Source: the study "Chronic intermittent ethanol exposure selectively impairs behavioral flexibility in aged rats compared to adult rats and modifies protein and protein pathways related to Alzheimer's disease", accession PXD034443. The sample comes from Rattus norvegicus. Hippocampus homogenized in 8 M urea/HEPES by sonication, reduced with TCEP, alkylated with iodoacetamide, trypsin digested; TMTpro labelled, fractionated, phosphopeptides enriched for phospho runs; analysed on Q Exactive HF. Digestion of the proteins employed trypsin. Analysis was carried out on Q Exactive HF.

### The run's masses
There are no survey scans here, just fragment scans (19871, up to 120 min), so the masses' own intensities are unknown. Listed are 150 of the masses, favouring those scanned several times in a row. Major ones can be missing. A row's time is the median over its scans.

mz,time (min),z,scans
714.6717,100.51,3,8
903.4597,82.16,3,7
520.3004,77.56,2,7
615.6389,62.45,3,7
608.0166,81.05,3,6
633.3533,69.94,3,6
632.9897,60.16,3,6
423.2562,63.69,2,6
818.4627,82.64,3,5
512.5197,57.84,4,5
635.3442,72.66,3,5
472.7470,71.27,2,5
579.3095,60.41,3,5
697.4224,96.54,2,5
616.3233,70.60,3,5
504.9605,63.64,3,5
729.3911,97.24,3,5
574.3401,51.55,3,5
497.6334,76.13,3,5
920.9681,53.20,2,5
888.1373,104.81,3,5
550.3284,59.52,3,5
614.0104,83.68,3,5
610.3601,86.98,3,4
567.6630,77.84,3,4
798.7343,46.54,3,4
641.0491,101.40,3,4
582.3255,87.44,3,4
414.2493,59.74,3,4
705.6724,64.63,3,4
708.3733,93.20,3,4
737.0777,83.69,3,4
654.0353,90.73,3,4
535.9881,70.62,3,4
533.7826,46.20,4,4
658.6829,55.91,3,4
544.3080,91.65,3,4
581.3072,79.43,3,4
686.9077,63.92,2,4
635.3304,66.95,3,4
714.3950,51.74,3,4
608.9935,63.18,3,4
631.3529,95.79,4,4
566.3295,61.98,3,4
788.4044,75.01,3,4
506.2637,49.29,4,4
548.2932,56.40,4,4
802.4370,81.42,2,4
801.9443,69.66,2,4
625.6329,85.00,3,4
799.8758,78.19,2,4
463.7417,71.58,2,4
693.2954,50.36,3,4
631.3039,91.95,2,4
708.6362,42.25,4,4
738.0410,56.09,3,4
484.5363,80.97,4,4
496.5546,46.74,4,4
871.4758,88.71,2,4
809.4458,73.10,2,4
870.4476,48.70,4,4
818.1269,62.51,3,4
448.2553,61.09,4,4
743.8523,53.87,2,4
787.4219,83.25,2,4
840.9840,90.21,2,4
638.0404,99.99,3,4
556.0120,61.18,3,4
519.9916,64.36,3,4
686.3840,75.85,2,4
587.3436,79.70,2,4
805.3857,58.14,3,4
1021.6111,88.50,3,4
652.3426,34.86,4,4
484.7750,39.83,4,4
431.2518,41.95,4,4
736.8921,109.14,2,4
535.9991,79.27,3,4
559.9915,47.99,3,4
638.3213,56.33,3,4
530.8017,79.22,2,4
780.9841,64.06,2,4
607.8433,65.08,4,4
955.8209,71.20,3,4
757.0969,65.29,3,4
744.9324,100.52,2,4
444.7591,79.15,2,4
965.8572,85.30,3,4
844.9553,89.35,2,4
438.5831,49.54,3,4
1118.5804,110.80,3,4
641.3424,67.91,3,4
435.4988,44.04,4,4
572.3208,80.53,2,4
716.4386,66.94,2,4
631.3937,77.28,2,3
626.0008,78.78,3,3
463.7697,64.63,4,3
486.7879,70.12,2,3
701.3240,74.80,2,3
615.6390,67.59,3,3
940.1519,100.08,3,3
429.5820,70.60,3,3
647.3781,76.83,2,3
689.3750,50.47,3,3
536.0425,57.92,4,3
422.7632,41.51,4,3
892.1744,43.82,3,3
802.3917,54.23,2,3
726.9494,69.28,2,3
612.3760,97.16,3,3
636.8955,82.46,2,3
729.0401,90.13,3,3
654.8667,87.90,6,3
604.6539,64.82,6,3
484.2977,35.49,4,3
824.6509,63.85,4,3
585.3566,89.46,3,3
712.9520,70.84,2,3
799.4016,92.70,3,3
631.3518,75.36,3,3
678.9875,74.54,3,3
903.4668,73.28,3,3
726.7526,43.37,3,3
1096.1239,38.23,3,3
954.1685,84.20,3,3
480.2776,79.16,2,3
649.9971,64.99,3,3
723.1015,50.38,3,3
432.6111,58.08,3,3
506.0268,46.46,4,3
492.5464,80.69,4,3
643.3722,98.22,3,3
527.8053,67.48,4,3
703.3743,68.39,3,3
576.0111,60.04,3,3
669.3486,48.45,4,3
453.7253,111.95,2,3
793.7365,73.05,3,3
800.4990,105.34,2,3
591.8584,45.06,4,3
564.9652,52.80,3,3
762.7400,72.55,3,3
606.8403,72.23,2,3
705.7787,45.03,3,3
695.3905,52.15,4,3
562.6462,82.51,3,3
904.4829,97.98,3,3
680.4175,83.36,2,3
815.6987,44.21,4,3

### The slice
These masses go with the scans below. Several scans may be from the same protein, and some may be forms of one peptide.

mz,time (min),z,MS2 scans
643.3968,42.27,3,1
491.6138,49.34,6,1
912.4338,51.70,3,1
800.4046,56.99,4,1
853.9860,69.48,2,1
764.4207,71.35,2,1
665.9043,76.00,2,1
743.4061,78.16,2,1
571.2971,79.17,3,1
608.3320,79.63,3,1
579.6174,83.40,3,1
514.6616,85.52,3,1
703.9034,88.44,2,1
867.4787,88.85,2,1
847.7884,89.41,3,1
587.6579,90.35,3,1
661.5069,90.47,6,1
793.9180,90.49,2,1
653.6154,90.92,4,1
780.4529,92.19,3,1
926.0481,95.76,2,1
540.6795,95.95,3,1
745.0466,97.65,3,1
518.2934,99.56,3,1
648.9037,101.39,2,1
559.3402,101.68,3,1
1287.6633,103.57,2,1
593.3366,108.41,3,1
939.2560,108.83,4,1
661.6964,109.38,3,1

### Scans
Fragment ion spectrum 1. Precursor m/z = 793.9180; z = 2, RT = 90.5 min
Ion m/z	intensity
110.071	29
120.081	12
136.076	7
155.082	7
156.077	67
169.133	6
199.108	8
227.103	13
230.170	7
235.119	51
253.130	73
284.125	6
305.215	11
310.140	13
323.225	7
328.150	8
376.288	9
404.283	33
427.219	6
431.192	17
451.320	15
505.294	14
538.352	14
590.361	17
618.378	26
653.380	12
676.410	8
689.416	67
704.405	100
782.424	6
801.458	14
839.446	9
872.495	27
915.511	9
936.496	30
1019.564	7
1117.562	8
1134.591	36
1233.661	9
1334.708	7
Possible sequences:
#1 (+304.21)-VWNPAFDVTPH, 99%
From: Methylthioribose-1-phosphate isomerase (Mri1, Q5HZE4)
Ion assignments:
110.071  imm H
120.081  imm F
156.077  y1+
199.108  TP internal
235.119  y2-H2O+
253.130  y2+
305.215  cleaved tag
376.288  a1+
404.283  b1+
431.192  PAFD internal
590.361  b2+
676.410  a3+
704.405  b3+
801.458  b4+
872.495  b5+
1019.564  b6+
1117.562  b7-NH3+
1134.591  b7+
1233.661  b8+
1334.708  b9+

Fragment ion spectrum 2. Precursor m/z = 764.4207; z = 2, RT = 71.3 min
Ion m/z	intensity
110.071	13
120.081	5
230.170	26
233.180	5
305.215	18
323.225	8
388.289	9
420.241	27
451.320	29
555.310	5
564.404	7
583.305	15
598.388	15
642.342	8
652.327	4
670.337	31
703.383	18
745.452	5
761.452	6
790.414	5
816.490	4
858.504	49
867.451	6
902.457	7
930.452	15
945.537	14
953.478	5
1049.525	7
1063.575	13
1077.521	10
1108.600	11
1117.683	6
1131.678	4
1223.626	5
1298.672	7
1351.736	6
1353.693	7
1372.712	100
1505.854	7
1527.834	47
Possible sequences:
#1 (+304.21)-DYSPYFK(+304.21), 99%
From: Keratin, type I cytoskeletal 16 (KRT16, P08779, Homo sapiens) (or a close relative), a common contaminant
Ion assignments:
120.081  imm F
305.215  cleaved tag
420.241  b1+
451.320  y1+
555.310  a2+
583.305  b2+
598.388  y2+
642.342  a3+
652.327  b3-H2O+
670.337  b3+
761.452  y3+
858.504  y4+
902.457  a5+
930.452  b5+
945.537  y5+
1049.525  a6+
1077.521  b6+
1108.600  y6+
1527.834  p+

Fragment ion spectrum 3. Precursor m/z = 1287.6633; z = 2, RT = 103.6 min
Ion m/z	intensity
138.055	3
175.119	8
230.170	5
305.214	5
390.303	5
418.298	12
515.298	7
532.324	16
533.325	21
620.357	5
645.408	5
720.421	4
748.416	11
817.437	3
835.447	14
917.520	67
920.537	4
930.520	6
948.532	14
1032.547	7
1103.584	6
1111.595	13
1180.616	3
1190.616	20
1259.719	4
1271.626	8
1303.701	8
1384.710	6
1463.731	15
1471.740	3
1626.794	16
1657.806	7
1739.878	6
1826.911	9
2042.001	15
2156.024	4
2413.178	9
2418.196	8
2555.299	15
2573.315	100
Possible sequences:
#1 (+304.21)-LDSQSLYC(+57.02)ISADGSQLPLFR, 99%
From: NT-3 growth factor receptor (Ntrk3, Q03351)
Ion assignments:
175.119  y1+
305.214  cleaved tag
390.303  a1+
418.298  b1+
515.298  y4-NH3+
532.324  y4+
533.325  b2+
620.357  b3+
645.408  y5+
720.421  a4+
748.416  b4+
817.437  b5-H2O+
835.447  b5+
917.520  y8+
920.537  a6+
930.520  b6-H2O+
948.532  b6+
1032.547  y9+
1103.584  y10+
1111.595  b7+
1190.616  y11+
1271.626  b8+
1303.701  y12+
1384.710  b9+
1463.731  y13+
1471.740  b10+
1626.794  y14+
1657.806  b12+
1739.878  y15+
1826.911  y16+
2042.001  y18+

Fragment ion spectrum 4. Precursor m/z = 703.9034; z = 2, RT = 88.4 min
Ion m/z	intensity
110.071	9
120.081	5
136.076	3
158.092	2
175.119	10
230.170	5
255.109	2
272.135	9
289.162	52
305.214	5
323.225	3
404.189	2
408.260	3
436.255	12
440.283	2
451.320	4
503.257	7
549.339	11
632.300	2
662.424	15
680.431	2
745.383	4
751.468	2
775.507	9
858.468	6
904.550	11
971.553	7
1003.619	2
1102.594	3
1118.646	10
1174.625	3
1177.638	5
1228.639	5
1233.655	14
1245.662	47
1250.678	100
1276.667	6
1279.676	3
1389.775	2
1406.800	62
Possible sequences:
#1 (+304.21)-MILLEVN(+0.98)NR, 99%
From: Actin-related protein 2/3 complex subunit 2 (Arpc2, P85970)
Ion assignments:
158.092  y1-NH3+
175.119  y1+
272.135  y2-NH3+
289.162  y2+
305.214  cleaved tag
404.189  y3+
408.260  a1+
436.255  b1+
503.257  y4+
549.339  b2+
632.300  y5+
662.424  b3+
745.383  y6+
775.507  b4+
858.468  y7+
904.550  b5+
971.553  y8+
1003.619  b6+
1118.646  b7+
1406.800  p+

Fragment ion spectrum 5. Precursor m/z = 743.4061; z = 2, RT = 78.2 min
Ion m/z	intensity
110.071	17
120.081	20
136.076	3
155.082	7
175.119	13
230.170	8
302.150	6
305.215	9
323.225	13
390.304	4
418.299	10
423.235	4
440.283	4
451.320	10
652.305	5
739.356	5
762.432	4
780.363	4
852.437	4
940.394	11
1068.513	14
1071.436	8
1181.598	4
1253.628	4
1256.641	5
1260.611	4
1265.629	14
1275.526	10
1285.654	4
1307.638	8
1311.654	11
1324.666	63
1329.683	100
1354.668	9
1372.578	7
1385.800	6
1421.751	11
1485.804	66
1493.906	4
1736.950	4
Possible sequences:
#1 (+304.21)-LVTEMGQTFR, 90%
From: Cytochrome P450 4F5 (Cyp4f5, P51870)
Ion assignments:
120.081  imm F
175.119  y1+
305.215  cleaved tag
390.304  a1+
418.299  b1+
423.235  y3+
739.356  y6+
1068.513  y9+
1485.804  p+

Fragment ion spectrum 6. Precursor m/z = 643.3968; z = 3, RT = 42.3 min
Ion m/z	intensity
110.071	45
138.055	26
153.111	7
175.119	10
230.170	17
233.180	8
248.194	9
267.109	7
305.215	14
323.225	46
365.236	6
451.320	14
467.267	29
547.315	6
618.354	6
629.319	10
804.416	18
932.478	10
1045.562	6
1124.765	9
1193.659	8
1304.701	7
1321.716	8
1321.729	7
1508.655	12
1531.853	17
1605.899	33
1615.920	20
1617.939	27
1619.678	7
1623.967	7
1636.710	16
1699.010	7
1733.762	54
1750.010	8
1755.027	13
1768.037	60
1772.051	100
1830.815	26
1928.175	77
Possible sequences:
#1 (+304.21)-NQAADQIK(+304.21)K(+304.21), 90%
From: Succinate--CoA ligase [GDP-forming] subunit beta, mitochondrial (Suclg2, A0A8I6AHY6)
Ion assignments:
305.215  cleaved tag
451.320  y1+
547.315  b2+
618.354  b3+
804.416  b5+
932.478  b6+
1045.562  b7+
1124.765  y4+
1928.175  p+

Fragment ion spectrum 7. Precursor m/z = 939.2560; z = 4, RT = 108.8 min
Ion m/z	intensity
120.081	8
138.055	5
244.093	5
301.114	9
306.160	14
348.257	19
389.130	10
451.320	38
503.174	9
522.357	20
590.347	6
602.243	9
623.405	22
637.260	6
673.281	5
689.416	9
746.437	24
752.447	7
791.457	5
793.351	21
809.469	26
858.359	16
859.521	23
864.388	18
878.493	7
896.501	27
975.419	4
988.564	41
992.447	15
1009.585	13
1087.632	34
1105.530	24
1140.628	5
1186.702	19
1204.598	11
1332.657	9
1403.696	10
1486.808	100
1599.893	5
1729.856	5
Possible sequences:
#1 (+304.21)-GLDVGLEVVDNALLALQGPTAAQVLQAGVTDDMR, 99%
From: Aminomethyltransferase (Amt, Q5XI85)
Ion assignments:
301.114  DNA internal
306.160  y2+
590.347  b3+
637.260  y5+
689.416  b4+
746.437  b5+
793.351  y7+
859.521  b6+
864.388  y8+
975.419  y9-NH3+
988.564  b7+
992.447  y9+
1087.632  b8+
1105.530  y10+
1186.702  b9+
1204.598  y11+
1332.657  y12+
1403.696  y13+
1486.808  b12+
1599.893  b13+
1729.856  y17+

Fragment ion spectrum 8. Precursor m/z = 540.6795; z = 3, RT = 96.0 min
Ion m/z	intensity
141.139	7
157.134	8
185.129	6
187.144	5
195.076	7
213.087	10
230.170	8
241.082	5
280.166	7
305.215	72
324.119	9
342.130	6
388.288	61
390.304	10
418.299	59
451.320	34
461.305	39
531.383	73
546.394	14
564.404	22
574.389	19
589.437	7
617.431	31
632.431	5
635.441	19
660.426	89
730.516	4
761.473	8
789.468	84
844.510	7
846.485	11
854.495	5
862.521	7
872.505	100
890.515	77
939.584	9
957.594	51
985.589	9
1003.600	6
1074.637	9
Possible sequences: none found

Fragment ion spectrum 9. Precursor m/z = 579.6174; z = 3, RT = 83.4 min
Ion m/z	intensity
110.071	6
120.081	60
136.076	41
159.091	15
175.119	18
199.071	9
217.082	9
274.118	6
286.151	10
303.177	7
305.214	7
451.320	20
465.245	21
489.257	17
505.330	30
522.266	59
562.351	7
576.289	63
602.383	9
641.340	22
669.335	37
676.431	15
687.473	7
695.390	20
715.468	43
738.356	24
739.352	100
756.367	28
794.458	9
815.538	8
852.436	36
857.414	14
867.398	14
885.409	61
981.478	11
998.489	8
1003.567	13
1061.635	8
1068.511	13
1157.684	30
Possible sequences:
#1 (+304.21)-C(+57.02)GFSELYSWQR, 99%
From: Isoleucine--tRNA ligase, mitochondrial (Iars2, A0A0G2K261)
Ion assignments:
120.081  imm F
136.076  imm Y
159.091  imm W
175.119  y1+
199.071  SE-H2O internal
217.082  SE internal
274.118  SW internal
286.151  y2-NH3+
303.177  y2+
305.214  cleaved tag
465.245  b1+
489.257  y3+
522.266  b2+
576.289  y4+
641.340  a3+
669.335  b3+
738.356  b4-H2O+
739.352  y5+
756.367  b4+
852.436  y6+
857.414  a5+
867.398  b5-H2O+
885.409  b5+
981.478  y7+
998.489  b6+
1068.511  y8+

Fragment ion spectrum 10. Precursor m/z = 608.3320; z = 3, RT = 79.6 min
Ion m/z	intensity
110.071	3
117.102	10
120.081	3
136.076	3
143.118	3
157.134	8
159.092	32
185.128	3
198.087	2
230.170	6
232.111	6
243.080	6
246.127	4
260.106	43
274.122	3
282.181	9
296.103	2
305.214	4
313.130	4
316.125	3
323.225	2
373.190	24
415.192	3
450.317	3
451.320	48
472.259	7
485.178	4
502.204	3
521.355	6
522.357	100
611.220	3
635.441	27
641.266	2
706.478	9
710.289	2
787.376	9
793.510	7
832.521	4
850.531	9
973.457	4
Possible sequences:
#1 VC(+57.02)IVGSGNWGSAIAK(+304.21), 99%
From: Glycerol-3-phosphate dehydrogenase [NAD(+)], cytoplasmic (Gpd1, O35077)
Ion assignments:
157.134  AI-CO internal
159.092  imm W
185.128  AI internal
232.111  a2+
246.127  C(+57.02)I-CO internal
260.106  b2+
274.122  C(+57.02)I internal
305.214  cleaved tag
316.125  GSGN internal
373.190  b3+
451.320  y1+
472.259  b4+
522.357  y2+
635.441  y3+
706.478  y4+
787.376  b8+
793.510  y5+
832.521  y6-H2O+
850.531  y6+
973.457  b9+

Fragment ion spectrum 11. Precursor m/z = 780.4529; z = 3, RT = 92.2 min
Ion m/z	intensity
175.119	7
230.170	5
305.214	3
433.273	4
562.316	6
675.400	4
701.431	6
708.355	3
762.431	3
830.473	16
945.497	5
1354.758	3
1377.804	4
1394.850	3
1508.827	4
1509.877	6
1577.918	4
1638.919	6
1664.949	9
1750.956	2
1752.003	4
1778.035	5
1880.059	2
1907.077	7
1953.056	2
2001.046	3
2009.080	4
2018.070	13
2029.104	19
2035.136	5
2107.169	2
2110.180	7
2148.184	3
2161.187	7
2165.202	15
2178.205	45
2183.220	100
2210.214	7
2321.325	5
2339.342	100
Possible sequences:
#1 (+304.21)-QEISSLK(+304.21)DELQTALR, 99%
From: Myosin phosphatase Rho interacting protein (Mprip, A0A0G2JUR5)
Ion assignments:
175.119  y1+
305.214  cleaved tag
433.273  b1+
562.316  b2+
675.400  b3+
701.431  y6+
762.431  b4+
830.473  y7+
945.497  y8+
1377.804  y9+
1394.850  b7+
1509.877  b8+
1577.918  y11+
1638.919  b9+
1664.949  y12+
1752.003  b10+
1778.035  y13+
1880.059  b11+
1907.077  y14+
2035.136  b13-NH3+
2339.342  p+

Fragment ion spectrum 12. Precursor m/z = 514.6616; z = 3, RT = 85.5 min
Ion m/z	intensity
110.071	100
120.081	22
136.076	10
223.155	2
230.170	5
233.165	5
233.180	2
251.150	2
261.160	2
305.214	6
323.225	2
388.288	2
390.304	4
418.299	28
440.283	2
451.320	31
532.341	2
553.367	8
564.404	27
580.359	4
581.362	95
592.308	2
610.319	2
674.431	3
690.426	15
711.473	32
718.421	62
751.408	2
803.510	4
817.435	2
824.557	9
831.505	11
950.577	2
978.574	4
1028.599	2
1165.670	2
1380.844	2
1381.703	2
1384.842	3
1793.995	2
Possible sequences:
#1 (+304.21)-LYHLFLK(+304.21), 99%
From: Succinate--CoA ligase [GDP-forming] subunit beta, mitochondrial (Suclg2, A0A8I6AHY6)
Ion assignments:
110.071  imm H
120.081  imm F
136.076  imm Y
223.155  HL-CO internal
233.165  LF-CO internal
251.150  HL internal
261.160  LF internal
305.214  cleaved tag
390.304  a1+
418.299  b1+
451.320  y1+
553.367  a2+
564.404  y2+
581.362  b2+
690.426  a3+
711.473  y3+
718.421  b3+
803.510  a4+
824.557  y4+
831.505  b4+
950.577  a5+
978.574  b5+

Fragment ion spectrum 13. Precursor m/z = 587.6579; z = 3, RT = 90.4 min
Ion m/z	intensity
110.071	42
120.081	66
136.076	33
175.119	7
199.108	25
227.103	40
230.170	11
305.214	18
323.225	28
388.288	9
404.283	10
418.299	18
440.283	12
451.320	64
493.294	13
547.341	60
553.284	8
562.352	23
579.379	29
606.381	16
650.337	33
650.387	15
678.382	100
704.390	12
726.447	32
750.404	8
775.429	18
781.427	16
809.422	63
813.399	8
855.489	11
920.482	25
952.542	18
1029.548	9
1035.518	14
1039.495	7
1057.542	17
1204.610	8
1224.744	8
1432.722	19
Possible sequences:
#1 (+304.21)-LEMMPEFQK(+304.21), 50%
#2 (+304.21)-IEMMPEFQK(+304.21), 50%
Leucine and isoleucine cannot be told apart here.
From: 5'-nucleotidase (Nt5c3a, A6K120)
Ion assignments (first sequence):
120.081  imm F
199.108  PE-CO internal
227.103  PE internal
305.214  cleaved tag
418.299  b1+
451.320  y1+
547.341  b2+
562.352  y2-NH3+
579.379  y2+
650.387  a3+
678.382  b3+
726.447  y3+
781.427  a4+
809.422  b4+
855.489  y4+
952.542  y5+
1035.518  b6+

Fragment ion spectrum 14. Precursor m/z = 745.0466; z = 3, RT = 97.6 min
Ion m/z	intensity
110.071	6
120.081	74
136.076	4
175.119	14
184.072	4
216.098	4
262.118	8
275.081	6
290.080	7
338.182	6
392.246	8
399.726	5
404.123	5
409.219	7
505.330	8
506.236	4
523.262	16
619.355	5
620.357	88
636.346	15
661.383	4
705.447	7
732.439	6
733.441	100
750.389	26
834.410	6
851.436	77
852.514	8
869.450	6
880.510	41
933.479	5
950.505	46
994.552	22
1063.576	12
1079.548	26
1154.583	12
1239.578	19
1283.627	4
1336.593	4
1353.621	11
Possible sequences:
#1 (+304.21)-SLDLFNC(+57.02)EVTNLNAYR, 99%
From: Acidic leucine-rich nuclear phosphoprotein 32 family member A (Anp32a, P49911)
Ion assignments:
120.081  imm F
136.076  imm Y
175.119  y1+
216.098  TN internal
262.118  FN internal
275.081  NC(+57.02) internal
290.080  C(+57.02)E internal
338.182  y2+
392.246  b1+
404.123  NC(+57.02)E internal
409.219  y3+
505.330  b2+
506.236  y4-NH3+
523.262  y4+
620.357  b3+
636.346  y5+
705.447  a4+
733.441  b4+
750.389  y6+
834.410  y7-NH3+
851.436  y7+
852.514  a5+
880.510  b5+
933.479  y8-NH3+
950.505  y8+
994.552  b6+
1079.548  y9+
1154.583  b7+
1239.578  y10+
1283.627  b8+
1336.593  y11-NH3+
1353.621  y11+

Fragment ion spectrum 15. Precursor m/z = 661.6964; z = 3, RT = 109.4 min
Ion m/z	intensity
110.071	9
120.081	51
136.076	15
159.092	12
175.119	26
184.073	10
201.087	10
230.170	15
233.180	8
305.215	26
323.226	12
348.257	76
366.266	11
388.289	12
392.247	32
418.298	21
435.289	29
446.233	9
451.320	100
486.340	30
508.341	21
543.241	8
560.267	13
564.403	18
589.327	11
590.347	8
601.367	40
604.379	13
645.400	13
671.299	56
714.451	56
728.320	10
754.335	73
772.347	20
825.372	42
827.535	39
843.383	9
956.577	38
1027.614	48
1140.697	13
Possible sequences:
#1 (+304.21)-SC(+47.98)QTALAEILDVLVR, 90%
From: Isoleucine--tRNA ligase, mitochondrial (Iars2, A0A0G2K261)
Ion assignments:
175.119  y1+
201.087  AE internal
305.215  cleaved tag
392.247  b1+
486.340  y4+
543.241  b2+
601.367  y5+
671.299  b3+
714.451  y6+
754.335  b4-H2O+
772.347  b4+
825.372  b5-H2O+
827.535  y7+
843.383  b5+
956.577  y8+
1027.614  y9+
1140.697  y10+

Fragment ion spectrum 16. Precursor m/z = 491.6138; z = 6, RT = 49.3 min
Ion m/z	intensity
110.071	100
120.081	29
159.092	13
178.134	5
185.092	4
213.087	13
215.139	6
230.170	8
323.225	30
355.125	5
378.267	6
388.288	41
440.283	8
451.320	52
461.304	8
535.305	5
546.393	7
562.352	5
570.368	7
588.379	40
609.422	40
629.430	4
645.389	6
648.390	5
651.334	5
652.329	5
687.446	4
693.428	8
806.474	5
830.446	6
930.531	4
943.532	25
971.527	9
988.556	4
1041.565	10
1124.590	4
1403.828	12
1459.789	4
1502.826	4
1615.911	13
Possible sequences:
#1 (+304.21)-IETWHK(+304.21)PDLGTQENVHK(+304.21), 99%
From: Phosphatidylinositol transfer protein alpha isoform (Pitpna, P16446)
Ion assignments:
110.071  imm H
159.092  imm W
185.092  PD-CO internal
213.087  PD internal
451.320  y1+
570.368  y2-H2O+
588.379  y2+
645.389  K(+304.21)PD internal
648.390  b3+
687.446  y3+
930.531  y5+
943.532  a5+
971.527  b5+
1041.565  y6-NH3+
1403.828  b6+
1615.911  b8+

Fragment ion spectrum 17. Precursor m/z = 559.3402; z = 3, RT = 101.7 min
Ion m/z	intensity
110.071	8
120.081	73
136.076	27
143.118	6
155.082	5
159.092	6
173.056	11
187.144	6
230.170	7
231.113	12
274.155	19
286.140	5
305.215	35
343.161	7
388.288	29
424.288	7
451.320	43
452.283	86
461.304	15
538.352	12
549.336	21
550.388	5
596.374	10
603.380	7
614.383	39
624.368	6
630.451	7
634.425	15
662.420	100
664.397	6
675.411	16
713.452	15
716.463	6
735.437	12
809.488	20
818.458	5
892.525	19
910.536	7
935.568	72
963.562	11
Possible sequences:
#1 (+304.21)-FPLFT(-18.01)AVYK(+304.21), 80%
#2 other, 20%
From: Glycerol-3-phosphate dehydrogenase [NAD(+)], cytoplasmic (Gpd1, O35077), if the peptide is right
Ion assignments:
120.081  imm F
136.076  imm Y
155.082  T(-18.01)A internal
231.113  FT(-18.01) internal
305.215  cleaved tag
424.288  a1+
451.320  y1+
452.283  b1+
549.336  b2+
596.374  y2-H2O+
614.383  y2+
634.425  a3+
662.420  b3+
713.452  y3+
809.488  b4+
892.525  b5+
935.568  a6+
963.562  b6+

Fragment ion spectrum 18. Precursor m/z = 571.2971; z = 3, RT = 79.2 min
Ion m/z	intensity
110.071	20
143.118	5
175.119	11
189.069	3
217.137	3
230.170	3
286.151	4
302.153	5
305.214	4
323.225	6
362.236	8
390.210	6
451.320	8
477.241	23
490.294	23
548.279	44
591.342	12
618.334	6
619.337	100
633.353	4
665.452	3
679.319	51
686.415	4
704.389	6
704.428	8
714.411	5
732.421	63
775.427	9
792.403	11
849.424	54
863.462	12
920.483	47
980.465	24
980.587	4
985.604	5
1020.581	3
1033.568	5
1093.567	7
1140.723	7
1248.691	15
Possible sequences:
#1 (+304.21)-GQELMGLMASSQR, 99%
From: Synaptosomal-associated protein 47 (Snap47, Q6P6S0)
Ion assignments:
175.119  y1+
189.069  MG internal
286.151  y2-NH3+
302.153  LMG internal
305.214  cleaved tag
362.236  b1+
390.210  y3+
477.241  y4+
490.294  b2+
548.279  y5+
591.342  a3+
619.337  b3+
679.319  y6+
704.428  a4+
714.411  b4-H2O+
732.421  b4+
792.403  y7+
849.424  y8+
863.462  b5+
920.483  b6+
980.465  y9+
1033.568  b7+

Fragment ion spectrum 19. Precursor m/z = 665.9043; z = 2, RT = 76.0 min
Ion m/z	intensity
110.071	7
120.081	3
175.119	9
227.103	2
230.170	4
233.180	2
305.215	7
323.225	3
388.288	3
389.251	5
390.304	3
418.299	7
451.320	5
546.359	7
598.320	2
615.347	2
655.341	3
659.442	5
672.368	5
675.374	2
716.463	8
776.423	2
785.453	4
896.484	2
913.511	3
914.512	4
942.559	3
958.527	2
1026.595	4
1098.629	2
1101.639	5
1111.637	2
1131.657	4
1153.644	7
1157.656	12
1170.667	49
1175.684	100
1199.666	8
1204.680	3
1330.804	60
Possible sequences:
#1 (+304.21)-LQLGPETLR, 99%
From: Alpha-methylacyl-CoA racemase (Amacr, P70473)
Ion assignments:
175.119  y1+
305.215  cleaved tag
389.251  y3+
390.304  a1+
418.299  b1+
546.359  b2+
598.320  y5-NH3+
615.347  y5+
655.341  y6-NH3+
659.442  b3+
672.368  y6+
716.463  b4+
785.453  y7+
896.484  y8-NH3+
913.511  y8+
914.512  y8+ isotope
942.559  b6+
1330.804  p+

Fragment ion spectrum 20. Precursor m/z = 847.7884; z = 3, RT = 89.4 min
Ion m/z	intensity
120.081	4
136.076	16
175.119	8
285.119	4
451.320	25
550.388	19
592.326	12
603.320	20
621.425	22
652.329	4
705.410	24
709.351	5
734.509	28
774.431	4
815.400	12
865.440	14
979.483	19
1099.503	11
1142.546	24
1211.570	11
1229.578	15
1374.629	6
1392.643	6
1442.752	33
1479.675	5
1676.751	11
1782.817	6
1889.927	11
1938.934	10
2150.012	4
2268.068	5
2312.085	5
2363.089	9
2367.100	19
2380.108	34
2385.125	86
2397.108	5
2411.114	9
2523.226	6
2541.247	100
Possible sequences:
#1 (+304.21)-GTEIC(+57.02)NYSYSNTILAVK(+304.21), 99%
From: WD repeat domain phosphoinositide-interacting protein 2 (Wipi2, Q6AY57)
Ion assignments:
136.076  imm Y
451.320  y1+
550.388  y2+
592.326  b3+
621.425  y3+
705.410  b4+
734.509  y4+
865.440  b5+
979.483  b6+
1142.546  b7+
1211.570  b8-H2O+
1229.578  b8+
1374.629  b9-H2O+
1392.643  b9+
1479.675  b10+
1676.751  b12-H2O+

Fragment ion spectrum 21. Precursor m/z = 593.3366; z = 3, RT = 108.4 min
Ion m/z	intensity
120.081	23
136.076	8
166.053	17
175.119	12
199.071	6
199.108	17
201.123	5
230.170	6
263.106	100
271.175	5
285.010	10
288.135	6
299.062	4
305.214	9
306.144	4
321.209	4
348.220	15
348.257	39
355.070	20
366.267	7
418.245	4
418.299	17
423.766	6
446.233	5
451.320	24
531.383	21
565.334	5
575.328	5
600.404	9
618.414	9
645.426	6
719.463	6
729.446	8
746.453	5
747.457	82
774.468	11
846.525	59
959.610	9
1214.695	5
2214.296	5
Possible sequences:
#1 (+304.21)-LISEVIGESLGIPM(+15.99), 99%
From: Glycerol-3-phosphate dehydrogenase [NAD(+)], cytoplasmic (Gpd1, O35077)
Ion assignments:
166.053  y1+
199.108  y2-CH4SO+
201.123  IS internal
263.106  y2+
305.214  cleaved tag
418.299  b1+
531.383  b2+
600.404  b3-H2O+
618.414  b3+
719.463  a4+
729.446  b4-H2O+
747.457  b4+
846.525  b5+
959.610  b6+
1214.695  b9-H2O+

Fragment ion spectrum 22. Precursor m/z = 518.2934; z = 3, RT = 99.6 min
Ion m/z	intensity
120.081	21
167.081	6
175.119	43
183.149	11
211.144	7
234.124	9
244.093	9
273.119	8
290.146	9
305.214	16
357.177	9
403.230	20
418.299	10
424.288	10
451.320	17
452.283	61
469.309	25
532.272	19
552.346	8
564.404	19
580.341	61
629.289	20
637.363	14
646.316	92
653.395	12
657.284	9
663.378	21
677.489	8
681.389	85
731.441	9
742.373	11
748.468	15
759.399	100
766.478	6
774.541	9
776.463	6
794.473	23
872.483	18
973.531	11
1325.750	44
Possible sequences:
#1 (+304.21)-FQTLLNELDR, 99%
From: Dishevelled associated activator of morphogenesis 2 (Daam2, A0A0G2K988)
Ion assignments:
120.081  imm F
175.119  y1+
244.093  NE internal
273.119  y2-NH3+
290.146  y2+
305.214  cleaved tag
357.177  LNE internal
403.230  y3+
424.288  a1+
452.283  b1+
532.272  y4+
552.346  a2+
580.341  b2+
629.289  y5-NH3+
646.316  y5+
653.395  a3+
663.378  b3-H2O+
681.389  b3+
742.373  y6-NH3+
759.399  y6+
766.478  a4+
776.463  b4-H2O+
794.473  b4+
872.483  y7+
973.531  y8+

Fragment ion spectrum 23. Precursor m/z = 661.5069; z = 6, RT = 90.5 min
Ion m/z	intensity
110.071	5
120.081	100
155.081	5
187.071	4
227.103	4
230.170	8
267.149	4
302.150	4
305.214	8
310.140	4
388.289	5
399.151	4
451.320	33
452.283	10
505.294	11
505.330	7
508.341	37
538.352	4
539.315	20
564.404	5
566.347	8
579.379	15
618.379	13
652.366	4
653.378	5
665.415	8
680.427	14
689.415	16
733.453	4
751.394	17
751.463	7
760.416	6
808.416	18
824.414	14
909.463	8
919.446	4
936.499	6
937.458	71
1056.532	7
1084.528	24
Possible sequences:
#1 (+304.21)-AELAPETTETPVETPETVQATDLSVNPGEDSK(+304.21), 60%
#2 other, 40%
From: Proline-rich transmembrane protein 2 (Prrt2, D3ZFB6), if the peptide is right
Ion assignments:
305.214  cleaved tag
451.320  y1+
505.294  b2+
538.352  y2+
618.379  b3+
653.378  y3+
689.415  b4+
936.499  y6+

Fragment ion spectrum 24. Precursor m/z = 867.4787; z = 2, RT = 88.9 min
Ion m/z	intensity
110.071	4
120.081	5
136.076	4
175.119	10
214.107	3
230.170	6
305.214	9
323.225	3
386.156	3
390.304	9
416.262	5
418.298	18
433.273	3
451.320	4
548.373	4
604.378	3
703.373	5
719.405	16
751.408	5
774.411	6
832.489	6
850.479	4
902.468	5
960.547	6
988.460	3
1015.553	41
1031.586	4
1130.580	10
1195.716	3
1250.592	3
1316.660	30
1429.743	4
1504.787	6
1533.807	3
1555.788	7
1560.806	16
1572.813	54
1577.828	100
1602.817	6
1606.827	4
Possible sequences:
#1 (+304.21)-IWDLQAGTEQLR, 99%
From: Coronin-7 (Coro7, O35828)
Ion assignments:
175.119  y1+
305.214  cleaved tag
390.304  a1+
416.262  y3+
418.298  b1+
604.378  b2+
703.373  y6+
719.405  b3+
774.411  y7+
832.489  b4+
902.468  y8+
960.547  b5+
1015.553  y9+
1031.586  b6+
1130.580  y10+
1316.660  y11+

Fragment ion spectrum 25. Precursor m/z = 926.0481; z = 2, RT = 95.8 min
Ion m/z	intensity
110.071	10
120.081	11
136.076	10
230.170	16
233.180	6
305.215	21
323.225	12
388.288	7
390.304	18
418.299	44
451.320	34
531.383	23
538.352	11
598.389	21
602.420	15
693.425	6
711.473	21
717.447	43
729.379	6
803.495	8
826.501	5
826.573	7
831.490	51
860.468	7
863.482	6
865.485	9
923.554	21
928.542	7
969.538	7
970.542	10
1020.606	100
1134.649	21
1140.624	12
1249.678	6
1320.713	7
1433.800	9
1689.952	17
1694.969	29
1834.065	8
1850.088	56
Possible sequences:
#1 (+304.21)-ILADNPPDIFK(+304.21), 99%
From: Mitochondrial inner membrane protease subunit (rCG_27139, A6HNX7)
Ion assignments:
120.081  imm F
305.215  cleaved tag
390.304  a1+
418.299  b1+
451.320  y1+
531.383  b2+
598.389  y2+
602.420  b3+
711.473  y3+
717.447  b4+
803.495  a5+
826.501  y4+
831.490  b5+
923.554  y5+
928.542  b6+
1020.606  y6+
1134.649  y7+
1140.624  b8+
1249.678  y8+
1320.713  y9+
1433.800  y10+

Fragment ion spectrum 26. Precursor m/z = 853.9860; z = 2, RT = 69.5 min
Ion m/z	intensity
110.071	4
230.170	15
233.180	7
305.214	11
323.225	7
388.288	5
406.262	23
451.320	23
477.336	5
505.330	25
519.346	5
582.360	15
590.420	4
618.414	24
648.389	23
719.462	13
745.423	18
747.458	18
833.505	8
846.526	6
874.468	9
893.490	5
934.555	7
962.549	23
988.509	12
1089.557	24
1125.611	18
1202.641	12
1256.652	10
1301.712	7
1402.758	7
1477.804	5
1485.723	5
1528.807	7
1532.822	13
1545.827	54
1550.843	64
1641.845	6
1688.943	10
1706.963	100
Possible sequences:
#1 (+304.21)-TVITNEYMK(+304.21), 95%
From: Phosphatidylinositol transfer protein alpha isoform (Pitpna, P16446)
Ion assignments:
305.214  cleaved tag
406.262  b1+
451.320  y1+
477.336  a2+
505.330  b2+
582.360  y2+
590.420  a3+
618.414  b3+
719.462  b4+
745.423  y3+
833.505  b5+
874.468  y4+
934.555  a6+
962.549  b6+
988.509  y5+
1089.557  y6+
1125.611  b7+
1202.641  y7+
1256.652  b8+
1301.712  y8+
1706.963  p+

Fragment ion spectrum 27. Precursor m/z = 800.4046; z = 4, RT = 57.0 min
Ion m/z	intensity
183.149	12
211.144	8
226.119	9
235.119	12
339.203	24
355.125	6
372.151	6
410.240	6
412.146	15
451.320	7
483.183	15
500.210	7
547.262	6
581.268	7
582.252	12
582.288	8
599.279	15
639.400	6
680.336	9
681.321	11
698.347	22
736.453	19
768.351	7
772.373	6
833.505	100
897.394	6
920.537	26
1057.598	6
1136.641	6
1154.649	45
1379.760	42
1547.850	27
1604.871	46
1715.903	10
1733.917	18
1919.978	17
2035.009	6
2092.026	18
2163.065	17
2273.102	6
Possible sequences:
#1 QENGAVVPLQAGDGEEGPAPQPHSPPSTK(+304.21), 99%
From: Proline-rich transmembrane protein 2 (Prrt2, D3ZFB6)
Ion assignments:
183.149  PL-CO internal
211.144  PL internal
226.119  PQ internal
235.119  PH internal
339.203  PLQ internal
355.125  b3-NH3+
372.151  b3+
410.240  PLQA internal
412.146  b4-NH3+
451.320  y1+
483.183  b5-NH3+
500.210  b5+
547.262  PQPHS internal
581.268  b6-H2O+
582.252  b6-NH3+
582.288  PLQAGD internal
599.279  b6+
639.400  y3+
680.336  b7-H2O+
681.321  b7-NH3+
698.347  b7+
736.453  y4+
833.505  y5+
920.537  y6+
1057.598  y7+
1136.641  y8-H2O+
1154.649  y8+
1379.760  y10+
1547.850  y12+
1604.871  y13+
1715.903  y14-H2O+
1733.917  y14+
1919.978  y16+
2035.009  y17+
2092.026  y18+
2163.065  y19+
2273.102  y20-H2O+

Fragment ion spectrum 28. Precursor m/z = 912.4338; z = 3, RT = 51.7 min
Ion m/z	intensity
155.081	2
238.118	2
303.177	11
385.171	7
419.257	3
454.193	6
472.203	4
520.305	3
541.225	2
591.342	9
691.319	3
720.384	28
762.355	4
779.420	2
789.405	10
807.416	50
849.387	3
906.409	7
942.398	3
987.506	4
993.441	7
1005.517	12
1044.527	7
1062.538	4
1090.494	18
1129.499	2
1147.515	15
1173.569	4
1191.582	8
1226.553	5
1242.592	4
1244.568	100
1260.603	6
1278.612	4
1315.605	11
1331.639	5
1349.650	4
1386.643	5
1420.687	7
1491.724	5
Possible sequences:
#1 (+304.21)-NTAESPTGESAAAPGPSGSAC(+57.02)LDAGR, 99%
From: NHS-like 2 (Nhsl2, A0ABK0LAX7)
Ion assignments:
155.081  PG internal
303.177  y3+
385.171  AESP internal
419.257  b1+
472.203  PTGES internal
520.305  b2+
591.342  b3+
691.319  y6+
720.384  b4+
762.355  y7+
779.420  a5+
789.405  b5-H2O+
807.416  b5+
849.387  y8+
906.409  y9+
987.506  b7-H2O+
993.441  y10+
1005.517  b7+
1044.527  b8-H2O+
1062.538  b8+
1090.494  y11+
1129.499  y12-H2O+
1147.515  y12+
1173.569  b9-H2O+
1191.582  b9+
1226.553  y13-H2O+
1244.568  y13+
1260.603  b10-H2O+
1278.612  b10+
1315.605  y14+
1331.639  b11-H2O+
1349.650  b11+
1386.643  y15+
1420.687  b12+
1491.724  b13+

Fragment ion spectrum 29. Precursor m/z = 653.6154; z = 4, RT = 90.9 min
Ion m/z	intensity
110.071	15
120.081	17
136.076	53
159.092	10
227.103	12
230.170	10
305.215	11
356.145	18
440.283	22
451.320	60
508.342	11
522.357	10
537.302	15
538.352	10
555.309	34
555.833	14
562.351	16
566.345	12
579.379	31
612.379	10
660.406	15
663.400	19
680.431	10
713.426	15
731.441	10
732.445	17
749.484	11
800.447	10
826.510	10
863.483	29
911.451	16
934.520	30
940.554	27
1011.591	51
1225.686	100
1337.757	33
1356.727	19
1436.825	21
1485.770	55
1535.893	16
Possible sequences:
#1 (+304.21)-GLHTLNAVDMELYTGLQK(+304.21), 99%
From: NT-3 growth factor receptor (Ntrk3, Q03351)
Ion assignments:
110.071  imm H
136.076  imm Y
305.215  cleaved tag
451.320  y1+
555.833  b8++
562.351  y2-NH3+
579.379  y2+
612.379  b3+
713.426  b4+
749.484  y4+
826.510  b5+
940.554  b6+
1011.591  b7+
1225.686  b9+
1356.727  b10+
1485.770  b11+

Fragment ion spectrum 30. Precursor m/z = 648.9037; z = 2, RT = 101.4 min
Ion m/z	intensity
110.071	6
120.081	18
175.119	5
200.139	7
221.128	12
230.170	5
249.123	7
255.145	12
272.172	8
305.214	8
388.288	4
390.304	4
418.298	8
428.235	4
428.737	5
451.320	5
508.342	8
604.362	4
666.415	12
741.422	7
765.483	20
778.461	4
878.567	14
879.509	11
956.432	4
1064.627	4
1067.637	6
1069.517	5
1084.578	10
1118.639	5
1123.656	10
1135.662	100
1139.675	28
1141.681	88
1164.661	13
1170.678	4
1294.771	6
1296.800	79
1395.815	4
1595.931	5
Possible sequences:
#1 (+304.21)-ITFVLFPR, 99%
From: Actin-related protein 2/3 complex subunit 2 (Arpc2, P85970)
Ion assignments:
120.081  imm F
175.119  y1+
255.145  y2-NH3+
272.172  y2+
305.214  cleaved tag
390.304  a1+
418.298  b1+
666.415  b3+
765.483  b4+
778.461  y6+
878.567  b5+
879.509  y7+
1296.800  p+

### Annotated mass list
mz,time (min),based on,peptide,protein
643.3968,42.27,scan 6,(+304.21)-NQAADQIK(+304.21)K(+304.21),Suclg2
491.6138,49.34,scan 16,(+304.21)-IETWHK(+304.21)PDLGTQENVHK(+304.21),Pitpna
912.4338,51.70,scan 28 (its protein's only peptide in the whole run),(+304.21)-NTAESPTGESAAAPGPSGSAC(+57.02)LDAGR,Nhsl2 (rests on one peptide)
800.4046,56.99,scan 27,QENGAVVPLQAGDGEEGPAPQPHSPPSTK(+304.21),Prrt2
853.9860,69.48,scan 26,(+304.21)-TVITNEYMK(+304.21),Pitpna
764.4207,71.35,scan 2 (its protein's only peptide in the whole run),(+304.21)-DYSPYFK(+304.21),"KRT16 of Homo sapiens (or a close relative), a contaminant (rests on one peptide)"
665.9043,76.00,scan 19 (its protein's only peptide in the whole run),(+304.21)-LQLGPETLR,Amacr (rests on one peptide)
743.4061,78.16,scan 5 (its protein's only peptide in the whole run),(+304.21)-LVTEMGQTFR,Cyp4f5 (rests on one peptide)
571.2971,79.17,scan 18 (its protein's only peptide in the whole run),(+304.21)-GQELMGLMASSQR,Snap47 (rests on one peptide)
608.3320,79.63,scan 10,VC(+57.02)IVGSGNWGSAIAK(+304.21),Gpd1
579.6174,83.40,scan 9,(+304.21)-C(+57.02)GFSELYSWQR,Iars2
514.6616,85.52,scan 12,(+304.21)-LYHLFLK(+304.21),Suclg2
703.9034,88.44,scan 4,(+304.21)-MILLEVN(+0.98)NR,Arpc2
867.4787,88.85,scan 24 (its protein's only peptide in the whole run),(+304.21)-IWDLQAGTEQLR,Coro7 (rests on one peptide)
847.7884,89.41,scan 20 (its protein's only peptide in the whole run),(+304.21)-GTEIC(+57.02)NYSYSNTILAVK(+304.21),Wipi2 (rests on one peptide)
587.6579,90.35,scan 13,(+304.21)-LEMMPEFQK(+304.21) (I or L uncertain),Nt5c3a
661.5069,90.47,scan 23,(+304.21)-AELAPETTETPVETPETVQATDLSVNPGEDSK(+304.21) (uncertain),"Prrt2, if the peptide is right"
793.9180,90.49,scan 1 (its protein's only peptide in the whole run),(+304.21)-VWNPAFDVTPH,Mri1 (rests on one peptide)
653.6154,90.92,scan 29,(+304.21)-GLHTLNAVDMELYTGLQK(+304.21),Ntrk3
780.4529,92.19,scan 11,(+304.21)-QEISSLK(+304.21)DELQTALR,Mprip
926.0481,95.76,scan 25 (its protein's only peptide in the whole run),(+304.21)-ILADNPPDIFK(+304.21),Mitochondrial inner membrane protease subunit (A6HNX7) (rests on one peptide)
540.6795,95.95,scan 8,no label,-
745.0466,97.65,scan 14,(+304.21)-SLDLFNC(+57.02)EVTNLNAYR,Anp32a
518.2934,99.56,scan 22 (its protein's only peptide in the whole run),(+304.21)-FQTLLNELDR,Daam2 (rests on one peptide)
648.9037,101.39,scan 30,(+304.21)-ITFVLFPR,Arpc2
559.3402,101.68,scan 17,(+304.21)-FPLFT(-18.01)AVYK(+304.21) (uncertain),"Gpd1, if the peptide is right"
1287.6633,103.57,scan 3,(+304.21)-LDSQSLYC(+57.02)ISADGSQLPLFR,Ntrk3
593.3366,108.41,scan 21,(+304.21)-LISEVIGESLGIPM(+15.99),Gpd1
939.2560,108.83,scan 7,(+304.21)-GLDVGLEVVDNALLALQGPTAAQVLQAGVTDDMR,Amt
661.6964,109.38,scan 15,(+304.21)-SC(+47.98)QTALAEILDVLVR,Iars2

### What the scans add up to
- Scans 3 and 29: 2 peptides of NT-3 growth factor receptor (Ntrk3, Q03351). These scans cover residues 90-107 and 182-201 of its 864 residues.
- Scans 4 and 30: 2 peptides of Actin-related protein 2/3 complex subunit 2 (Arpc2, P85970). These scans cover residues 1-9 and 223-230 of its 300 residues.
- Scans 6 and 12: 2 peptides of Succinate--CoA ligase [GDP-forming] subunit beta, mitochondrial (Suclg2, A0A8I6AHY6). These scans cover residues 229-244 of its 442 residues.
- Scans 9 and 15: 2 peptides of Isoleucine--tRNA ligase, mitochondrial (Iars2, A0A0G2K261). These scans cover residues 91-101 and 818-832 of its 986 residues.
- Scans 10 and 21: 2 peptides of Glycerol-3-phosphate dehydrogenase [NAD(+)], cytoplasmic (Gpd1, O35077). These scans cover residues 6-20 and 131-144 of its 349 residues. Scan 17 may belong here too.
- Scans 16 and 26: 2 peptides of Phosphatidylinositol transfer protein alpha isoform (Pitpna, P16446). These scans cover residues 97-105 and 112-128 of its 271 residues.